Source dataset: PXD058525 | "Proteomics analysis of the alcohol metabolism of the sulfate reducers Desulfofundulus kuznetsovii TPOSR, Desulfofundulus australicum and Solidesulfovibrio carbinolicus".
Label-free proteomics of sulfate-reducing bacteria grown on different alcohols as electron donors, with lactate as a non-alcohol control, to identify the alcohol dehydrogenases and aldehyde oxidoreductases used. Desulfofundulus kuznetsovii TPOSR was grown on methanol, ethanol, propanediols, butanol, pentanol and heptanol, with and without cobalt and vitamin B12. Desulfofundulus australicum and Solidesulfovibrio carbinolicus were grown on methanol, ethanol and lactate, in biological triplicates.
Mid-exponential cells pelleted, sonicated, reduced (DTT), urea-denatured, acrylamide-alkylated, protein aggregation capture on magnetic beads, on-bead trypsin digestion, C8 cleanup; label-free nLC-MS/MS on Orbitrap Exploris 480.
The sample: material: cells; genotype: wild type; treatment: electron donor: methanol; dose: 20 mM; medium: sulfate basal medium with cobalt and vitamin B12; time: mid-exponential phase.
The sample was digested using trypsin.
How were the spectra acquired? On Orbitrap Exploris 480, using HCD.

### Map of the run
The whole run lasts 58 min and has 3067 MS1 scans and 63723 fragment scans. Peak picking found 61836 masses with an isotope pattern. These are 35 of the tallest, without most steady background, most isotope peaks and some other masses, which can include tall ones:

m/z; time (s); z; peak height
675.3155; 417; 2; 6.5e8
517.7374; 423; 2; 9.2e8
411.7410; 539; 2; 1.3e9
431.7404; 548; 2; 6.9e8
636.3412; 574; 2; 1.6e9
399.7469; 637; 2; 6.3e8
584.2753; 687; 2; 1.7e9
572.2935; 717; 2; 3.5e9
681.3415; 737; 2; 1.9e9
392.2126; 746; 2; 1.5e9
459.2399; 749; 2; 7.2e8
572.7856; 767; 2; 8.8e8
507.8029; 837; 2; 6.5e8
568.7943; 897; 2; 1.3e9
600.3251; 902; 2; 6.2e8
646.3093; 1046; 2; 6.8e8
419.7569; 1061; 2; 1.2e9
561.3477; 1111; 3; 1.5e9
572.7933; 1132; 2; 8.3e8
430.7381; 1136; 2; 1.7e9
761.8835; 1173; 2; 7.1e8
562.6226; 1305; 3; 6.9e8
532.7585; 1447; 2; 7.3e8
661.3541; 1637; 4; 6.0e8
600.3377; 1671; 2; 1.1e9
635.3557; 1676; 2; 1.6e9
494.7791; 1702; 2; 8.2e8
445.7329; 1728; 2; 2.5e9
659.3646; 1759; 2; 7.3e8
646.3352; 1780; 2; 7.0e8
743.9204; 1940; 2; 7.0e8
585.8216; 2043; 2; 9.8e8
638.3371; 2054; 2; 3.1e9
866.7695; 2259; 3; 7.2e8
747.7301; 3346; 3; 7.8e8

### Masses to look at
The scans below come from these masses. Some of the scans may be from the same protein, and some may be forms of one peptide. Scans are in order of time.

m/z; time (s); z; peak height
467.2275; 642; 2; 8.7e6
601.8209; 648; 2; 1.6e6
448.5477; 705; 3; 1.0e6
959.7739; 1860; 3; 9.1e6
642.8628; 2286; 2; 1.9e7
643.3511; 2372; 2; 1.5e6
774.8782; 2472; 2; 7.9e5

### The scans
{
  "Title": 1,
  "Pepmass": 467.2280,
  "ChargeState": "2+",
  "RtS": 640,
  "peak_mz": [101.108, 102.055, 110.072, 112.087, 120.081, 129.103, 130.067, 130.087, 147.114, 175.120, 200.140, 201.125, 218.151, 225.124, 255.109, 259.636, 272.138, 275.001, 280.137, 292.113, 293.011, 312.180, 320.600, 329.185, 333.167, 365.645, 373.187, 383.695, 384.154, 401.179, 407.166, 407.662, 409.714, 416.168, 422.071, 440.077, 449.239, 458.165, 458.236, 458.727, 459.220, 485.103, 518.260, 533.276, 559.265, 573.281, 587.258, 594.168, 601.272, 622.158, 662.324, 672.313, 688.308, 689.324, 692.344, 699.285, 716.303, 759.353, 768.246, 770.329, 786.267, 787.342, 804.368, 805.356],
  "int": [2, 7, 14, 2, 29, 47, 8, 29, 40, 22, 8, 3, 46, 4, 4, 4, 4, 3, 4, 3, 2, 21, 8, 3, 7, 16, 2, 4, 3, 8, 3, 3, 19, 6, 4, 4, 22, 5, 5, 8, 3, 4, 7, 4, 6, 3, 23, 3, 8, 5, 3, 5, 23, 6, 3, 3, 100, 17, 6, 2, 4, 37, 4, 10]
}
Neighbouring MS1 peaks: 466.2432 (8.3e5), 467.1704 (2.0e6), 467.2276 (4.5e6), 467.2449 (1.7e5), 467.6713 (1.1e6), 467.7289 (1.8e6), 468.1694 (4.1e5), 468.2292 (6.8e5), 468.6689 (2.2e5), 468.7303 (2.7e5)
Fragment assignments: 147.11 (y1), 218.15 (y2), 533.28 (y4), 662.32 (y5), 409.71 (y6++), 272.14 (b2), 401.18 (b3), 587.26 (b4), 716.30 (b5), 787.34 (b6), 129.10 (y1-H2O), 130.09 (y1-NH3), 200.14 (y2-H2O), 201.13 (y2-NH3), 329.19 (y3-H2O), 255.11 (b2-NH3), 384.15 (b3-NH3), 699.29 (b5-NH3), 373.19 (a3), 559.27 (a4), 688.31 (a5), 601.27 (REWE internal), 101.11 (K immonium), 102.06 (E immonium), 112.09 (R-NH3 immonium)
Best candidate: DREWEAK, 99%
Protein: 3-octaprenyl-4-hydroxybenzoate carboxy-lyase (C3Y92_05150, A0A4P6HHQ7, Solidesulfovibrio carbinolicus)

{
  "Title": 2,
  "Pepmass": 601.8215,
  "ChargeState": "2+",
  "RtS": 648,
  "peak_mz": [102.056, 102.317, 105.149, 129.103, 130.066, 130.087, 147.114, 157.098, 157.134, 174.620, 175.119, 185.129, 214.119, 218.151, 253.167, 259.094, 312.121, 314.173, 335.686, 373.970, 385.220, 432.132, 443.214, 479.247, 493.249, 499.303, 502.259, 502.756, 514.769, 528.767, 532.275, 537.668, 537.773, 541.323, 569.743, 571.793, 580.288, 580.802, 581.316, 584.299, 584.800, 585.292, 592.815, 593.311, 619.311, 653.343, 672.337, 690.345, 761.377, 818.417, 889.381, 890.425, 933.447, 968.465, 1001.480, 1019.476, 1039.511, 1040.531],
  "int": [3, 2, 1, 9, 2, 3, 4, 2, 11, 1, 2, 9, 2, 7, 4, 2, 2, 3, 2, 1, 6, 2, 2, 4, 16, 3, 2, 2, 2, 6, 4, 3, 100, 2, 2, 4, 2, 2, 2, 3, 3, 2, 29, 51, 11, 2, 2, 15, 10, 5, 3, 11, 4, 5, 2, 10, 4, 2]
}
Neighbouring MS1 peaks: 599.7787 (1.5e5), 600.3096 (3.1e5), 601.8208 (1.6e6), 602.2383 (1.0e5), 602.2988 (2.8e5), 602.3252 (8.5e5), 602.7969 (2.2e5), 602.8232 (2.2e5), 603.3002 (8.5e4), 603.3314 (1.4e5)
Relative to scan 1, this peptide measures about 269.19 Da heavier. The peaks in common include that scan's y1 and y2. Shifted by that mass: that scan's b2 to 541.32 (b4 here).
Fragment assignments: 147.11 (y1), 218.15 (y2), 818.42 (y6), 933.45 (y7), 385.22 (b3), 541.32 (b4), 335.69 (b5++), 493.25 (b7++), 528.77 (b8++), 129.10 (y1-H2O), 130.09 (y1-NH3), 253.17 (b2-NH3), 653.34 (b5-NH3), 968.47 (b7-NH3), 592.82 (precursor-H2O++), 593.31 (precursor-NH3++), 102.06 (E immonium)
Best candidate: LRDREWEAK, 90%
Protein: 3-octaprenyl-4-hydroxybenzoate carboxy-lyase (C3Y92_05150, A0A4P6HHQ7, Solidesulfovibrio carbinolicus)
Likely also present: ALEEAASGGEAAK/2 at m/z 602.30, with 185.13 (b2), 314.17 (b3), 443.21 (b4), 532.28 (y6), 585.29 (b6), 619.31 (y7), 690.35 (y8), 761.38 (y9), 890.43 (y10)

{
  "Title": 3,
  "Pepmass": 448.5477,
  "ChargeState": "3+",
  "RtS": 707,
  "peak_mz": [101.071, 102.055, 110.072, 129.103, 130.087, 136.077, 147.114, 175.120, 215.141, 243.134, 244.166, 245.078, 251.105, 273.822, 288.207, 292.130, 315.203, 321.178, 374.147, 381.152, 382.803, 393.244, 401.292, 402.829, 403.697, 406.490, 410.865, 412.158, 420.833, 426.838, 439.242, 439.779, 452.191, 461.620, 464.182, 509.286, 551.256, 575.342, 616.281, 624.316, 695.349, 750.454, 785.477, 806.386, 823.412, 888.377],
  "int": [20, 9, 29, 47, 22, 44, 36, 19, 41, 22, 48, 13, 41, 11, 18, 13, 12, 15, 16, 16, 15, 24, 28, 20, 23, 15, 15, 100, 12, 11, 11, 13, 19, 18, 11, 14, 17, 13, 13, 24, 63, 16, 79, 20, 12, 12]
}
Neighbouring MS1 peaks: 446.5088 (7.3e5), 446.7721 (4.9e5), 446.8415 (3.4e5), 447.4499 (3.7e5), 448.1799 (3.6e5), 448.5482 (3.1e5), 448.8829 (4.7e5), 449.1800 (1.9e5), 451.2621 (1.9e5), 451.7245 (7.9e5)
Fragment assignments: 147.11 (y1), 244.17 (y2), 315.20 (y3), 509.29 (y5), 624.32 (y6), 695.35 (y7), 823.41 (y8), 551.26 (y10++), 243.13 (b2), 129.10 (y1-H2O), 130.09 (y1-NH3), 806.39 (y8-NH3), 403.70 (y8-NH3++), 215.14 (a2), 381.15 (AN(deam)GH internal), 101.07 (Q immonium), 102.06 (E immonium), 110.07 (H immonium), 136.08 (Y immonium)
Best candidate: IEDYQAN(deam)GHAPK, 99%
Protein: 3-octaprenyl-4-hydroxybenzoate carboxy-lyase (C3Y92_05150, A0A4P6HHQ7, Solidesulfovibrio carbinolicus)

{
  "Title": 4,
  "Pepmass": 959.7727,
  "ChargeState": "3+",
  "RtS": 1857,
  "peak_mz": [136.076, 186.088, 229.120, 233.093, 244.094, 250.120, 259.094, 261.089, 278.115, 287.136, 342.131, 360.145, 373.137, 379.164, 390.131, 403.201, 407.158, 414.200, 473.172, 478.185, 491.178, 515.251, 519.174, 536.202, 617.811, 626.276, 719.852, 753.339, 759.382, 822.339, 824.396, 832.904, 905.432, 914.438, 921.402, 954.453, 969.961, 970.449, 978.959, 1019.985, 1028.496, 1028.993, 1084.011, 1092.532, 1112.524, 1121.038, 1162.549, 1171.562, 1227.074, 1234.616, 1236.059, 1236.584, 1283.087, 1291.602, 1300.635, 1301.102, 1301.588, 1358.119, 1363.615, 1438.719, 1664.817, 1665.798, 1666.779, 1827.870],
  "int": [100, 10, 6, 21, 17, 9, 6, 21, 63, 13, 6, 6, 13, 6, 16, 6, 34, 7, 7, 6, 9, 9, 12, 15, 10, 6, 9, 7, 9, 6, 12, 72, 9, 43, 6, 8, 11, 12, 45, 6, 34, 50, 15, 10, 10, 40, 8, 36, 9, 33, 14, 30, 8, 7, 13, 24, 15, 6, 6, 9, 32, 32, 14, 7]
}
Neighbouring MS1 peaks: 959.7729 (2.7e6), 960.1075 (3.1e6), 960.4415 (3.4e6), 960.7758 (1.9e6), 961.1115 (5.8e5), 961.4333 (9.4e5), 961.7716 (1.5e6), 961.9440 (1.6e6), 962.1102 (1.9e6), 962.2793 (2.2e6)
Fragment assignments: 478.19 (y4), 753.34 (y6), 1234.62 (y10), 617.81 (y10++), 1438.72 (y12), 719.85 (y12++), 1664.82 (y14), 832.90 (y14++), 1827.87 (y15), 914.44 (y15++), 978.96 (y16++), 1028.50 (y17++), 1092.53 (y18++), 1121.04 (y19++), 1171.56 (y20++), 278.12 (b2), 407.16 (b3), 536.20 (b4), 822.34 (b7), 921.40 (b8), 824.40 (y14-NH3++), 905.43 (y15-H2O++), 969.96 (y16-H2O++), 970.45 (y16-NH3++), 1019.99 (y17-NH3++), 1084.01 (y18-NH3++), 1112.52 (y19-NH3++), 1162.55 (y20-H2O++), 1227.07 (y21-H2O++), 1291.60 (y22-H2O++), 261.09 (b2-NH3), 390.13 (b3-NH3), 519.17 (b4-NH3), 250.12 (a2), 379.16 (a3), 186.09 (GQ internal), 229.12 (VE internal), 244.09 (NE internal), 259.09 (EE internal), 287.14 (TGQ internal), 342.13 (EET-H2O internal), 360.15 (EET internal), 373.14 (NEE internal), 414.20 (GQVE internal), 136.08 (Y immonium), 1028.99 (y17++ isotope)
Best candidate: YNEETGQVEYPEGFPLRDKFNTDE, 99%
Protein: 3-octaprenyl-4-hydroxybenzoate carboxy-lyase (C3Y92_05150, A0A4P6HHQ7, Solidesulfovibrio carbinolicus)

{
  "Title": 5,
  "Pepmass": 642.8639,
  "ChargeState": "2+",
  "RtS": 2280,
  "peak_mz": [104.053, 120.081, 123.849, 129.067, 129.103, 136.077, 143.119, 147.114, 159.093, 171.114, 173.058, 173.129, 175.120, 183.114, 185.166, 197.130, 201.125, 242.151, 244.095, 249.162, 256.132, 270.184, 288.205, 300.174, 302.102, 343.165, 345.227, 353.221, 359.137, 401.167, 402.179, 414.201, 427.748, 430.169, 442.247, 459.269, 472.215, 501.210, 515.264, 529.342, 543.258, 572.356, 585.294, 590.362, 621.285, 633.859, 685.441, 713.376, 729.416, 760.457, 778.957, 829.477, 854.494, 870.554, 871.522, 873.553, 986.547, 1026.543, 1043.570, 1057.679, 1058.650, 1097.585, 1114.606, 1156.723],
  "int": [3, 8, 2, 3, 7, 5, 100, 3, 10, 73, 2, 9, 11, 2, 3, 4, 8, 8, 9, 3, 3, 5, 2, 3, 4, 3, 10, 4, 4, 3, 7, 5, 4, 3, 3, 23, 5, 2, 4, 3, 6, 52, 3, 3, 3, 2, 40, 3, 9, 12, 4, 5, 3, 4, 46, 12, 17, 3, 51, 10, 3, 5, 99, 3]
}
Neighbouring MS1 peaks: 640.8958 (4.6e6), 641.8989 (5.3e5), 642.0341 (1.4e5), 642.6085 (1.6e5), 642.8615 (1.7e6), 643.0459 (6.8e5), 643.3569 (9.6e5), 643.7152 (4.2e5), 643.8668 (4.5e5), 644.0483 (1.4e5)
Fragment assignments: 175.12 (y1), 288.21 (y2), 345.23 (y3), 459.27 (y4), 572.36 (y5), 685.44 (y6), 871.52 (y7), 986.55 (y8), 1043.57 (y9), 1114.61 (y10), 171.11 (b2), 242.15 (b3), 414.20 (b5), 442.25 (y4-NH3), 854.49 (y7-NH3), 427.75 (y7-NH3++), 1026.54 (y9-NH3), 1097.59 (y10-NH3), 143.12 (a2), 633.86 (precursor-H2O++), 129.07 (AG internal), 173.06 (GD internal), 244.10 (AGD internal), 300.17 (WL internal), 343.17 (VAGD internal), 359.14 (GDW internal), 159.09 (W immonium)
Best candidate: AVAGDWLLNGIR, 99%
Protein: 3-octaprenyl-4-hydroxybenzoate carboxy-lyase (C3Y92_05150, A0A4P6HHQ7, Solidesulfovibrio carbinolicus)

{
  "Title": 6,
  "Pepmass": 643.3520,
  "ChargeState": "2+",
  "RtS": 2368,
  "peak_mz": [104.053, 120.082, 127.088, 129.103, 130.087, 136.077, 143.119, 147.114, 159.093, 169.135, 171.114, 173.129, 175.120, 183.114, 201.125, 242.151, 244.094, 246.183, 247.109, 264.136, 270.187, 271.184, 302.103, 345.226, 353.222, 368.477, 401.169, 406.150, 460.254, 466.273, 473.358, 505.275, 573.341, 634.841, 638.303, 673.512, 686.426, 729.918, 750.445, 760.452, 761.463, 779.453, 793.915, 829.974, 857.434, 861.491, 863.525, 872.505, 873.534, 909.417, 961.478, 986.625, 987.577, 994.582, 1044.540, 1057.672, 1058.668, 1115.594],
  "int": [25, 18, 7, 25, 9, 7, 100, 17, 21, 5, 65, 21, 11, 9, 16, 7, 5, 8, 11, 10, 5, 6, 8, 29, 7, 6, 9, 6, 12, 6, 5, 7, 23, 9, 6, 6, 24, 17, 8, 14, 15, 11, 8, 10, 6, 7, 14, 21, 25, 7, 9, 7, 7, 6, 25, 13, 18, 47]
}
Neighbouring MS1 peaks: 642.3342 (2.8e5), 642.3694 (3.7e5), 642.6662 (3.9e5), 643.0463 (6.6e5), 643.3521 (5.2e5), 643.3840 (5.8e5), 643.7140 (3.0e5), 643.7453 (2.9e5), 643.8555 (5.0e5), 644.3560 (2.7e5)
Compared with scan 5, the neutral mass is about 0.98 Da heavier. Recurring here: scan 5's b2, b3, y1 and y3. Shifted by that mass: that scan's y4 to 460.25, y5 to 573.34, y6 to 686.43, y7 to 872.51, y10 to 1115.59.
Fragment assignments: 175.12 (y1), 345.23 (y3), 460.25 (y4), 573.34 (y5), 686.43 (y6), 872.51 (y7), 1115.59 (y10), 171.11 (b2), 242.15 (b3), 143.12 (a2), 634.84 (precursor-NH3++), 244.09 (AGD internal), 159.09 (W immonium)
Best candidate: AVAGDWLLN(deam)GIR, 99%
Protein: 3-octaprenyl-4-hydroxybenzoate carboxy-lyase (C3Y92_05150, A0A4P6HHQ7, Solidesulfovibrio carbinolicus)

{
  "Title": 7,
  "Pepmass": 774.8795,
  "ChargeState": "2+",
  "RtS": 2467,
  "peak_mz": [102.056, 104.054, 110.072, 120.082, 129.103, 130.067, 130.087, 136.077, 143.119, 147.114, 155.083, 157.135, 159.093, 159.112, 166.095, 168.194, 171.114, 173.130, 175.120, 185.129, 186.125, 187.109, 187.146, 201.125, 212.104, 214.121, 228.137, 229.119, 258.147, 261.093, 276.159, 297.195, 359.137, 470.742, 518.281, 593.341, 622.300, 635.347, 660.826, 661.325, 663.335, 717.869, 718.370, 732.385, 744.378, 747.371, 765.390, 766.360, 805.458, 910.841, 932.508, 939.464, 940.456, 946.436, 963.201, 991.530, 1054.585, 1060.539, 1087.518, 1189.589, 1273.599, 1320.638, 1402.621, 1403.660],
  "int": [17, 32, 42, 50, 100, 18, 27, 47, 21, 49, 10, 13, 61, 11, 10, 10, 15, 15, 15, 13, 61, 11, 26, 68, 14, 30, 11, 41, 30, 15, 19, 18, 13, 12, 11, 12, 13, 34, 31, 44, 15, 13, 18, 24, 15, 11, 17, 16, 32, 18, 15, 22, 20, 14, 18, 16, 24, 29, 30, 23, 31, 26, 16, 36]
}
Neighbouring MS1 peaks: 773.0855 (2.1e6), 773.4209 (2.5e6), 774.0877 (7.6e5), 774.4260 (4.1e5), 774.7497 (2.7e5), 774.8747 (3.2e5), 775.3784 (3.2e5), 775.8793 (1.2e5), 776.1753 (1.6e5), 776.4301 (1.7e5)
Fragment assignments: 147.11 (y1), 276.16 (y2), 1060.54 (y8), 1189.59 (y9), 1320.64 (y10), 660.83 (y10++), 229.12 (b2), 1087.52 (b9), 1273.60 (b10), 1402.62 (b11), 129.10 (y1-H2O), 130.09 (y1-NH3), 258.15 (y2-H2O), 201.13 (a2), 766.36 (precursor-NH3++), 102.06 (E immonium), 104.05 (M immonium), 159.09 (W immonium), 661.33 (y10++ isotope)
Best candidate: DIMEEARELWEK, 99%
Protein: 3-octaprenyl-4-hydroxybenzoate carboxy-lyase (C3Y92_05150, A0A4P6HHQ7, Solidesulfovibrio carbinolicus)

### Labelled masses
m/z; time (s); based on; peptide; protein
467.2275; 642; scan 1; DREWEAK; 3-octaprenyl-4-hydroxybenzoate carboxy-lyase (A0A4P6HHQ7)
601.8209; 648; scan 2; LRDREWEAK; 3-octaprenyl-4-hydroxybenzoate carboxy-lyase (A0A4P6HHQ7)
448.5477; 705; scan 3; IEDYQAN(deam)GHAPK; 3-octaprenyl-4-hydroxybenzoate carboxy-lyase (A0A4P6HHQ7)
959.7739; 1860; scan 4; YNEETGQVEYPEGFPLRDKFNTDE; 3-octaprenyl-4-hydroxybenzoate carboxy-lyase (A0A4P6HHQ7)
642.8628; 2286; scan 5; AVAGDWLLNGIR; 3-octaprenyl-4-hydroxybenzoate carboxy-lyase (A0A4P6HHQ7)
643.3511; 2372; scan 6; AVAGDWLLN(deam)GIR; 3-octaprenyl-4-hydroxybenzoate carboxy-lyase (A0A4P6HHQ7)
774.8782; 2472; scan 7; DIMEEARELWEK; 3-octaprenyl-4-hydroxybenzoate carboxy-lyase (A0A4P6HHQ7)

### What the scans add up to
- Scans 1, 2, 3, 4, 5, 6 and 7: 6 peptides of 3-octaprenyl-4-hydroxybenzoate carboxy-lyase (C3Y92_05150, A0A4P6HHQ7, Solidesulfovibrio carbinolicus). These scans cover residues 446-466, 486-497, 528-539 and 564-587 of its 587 residues.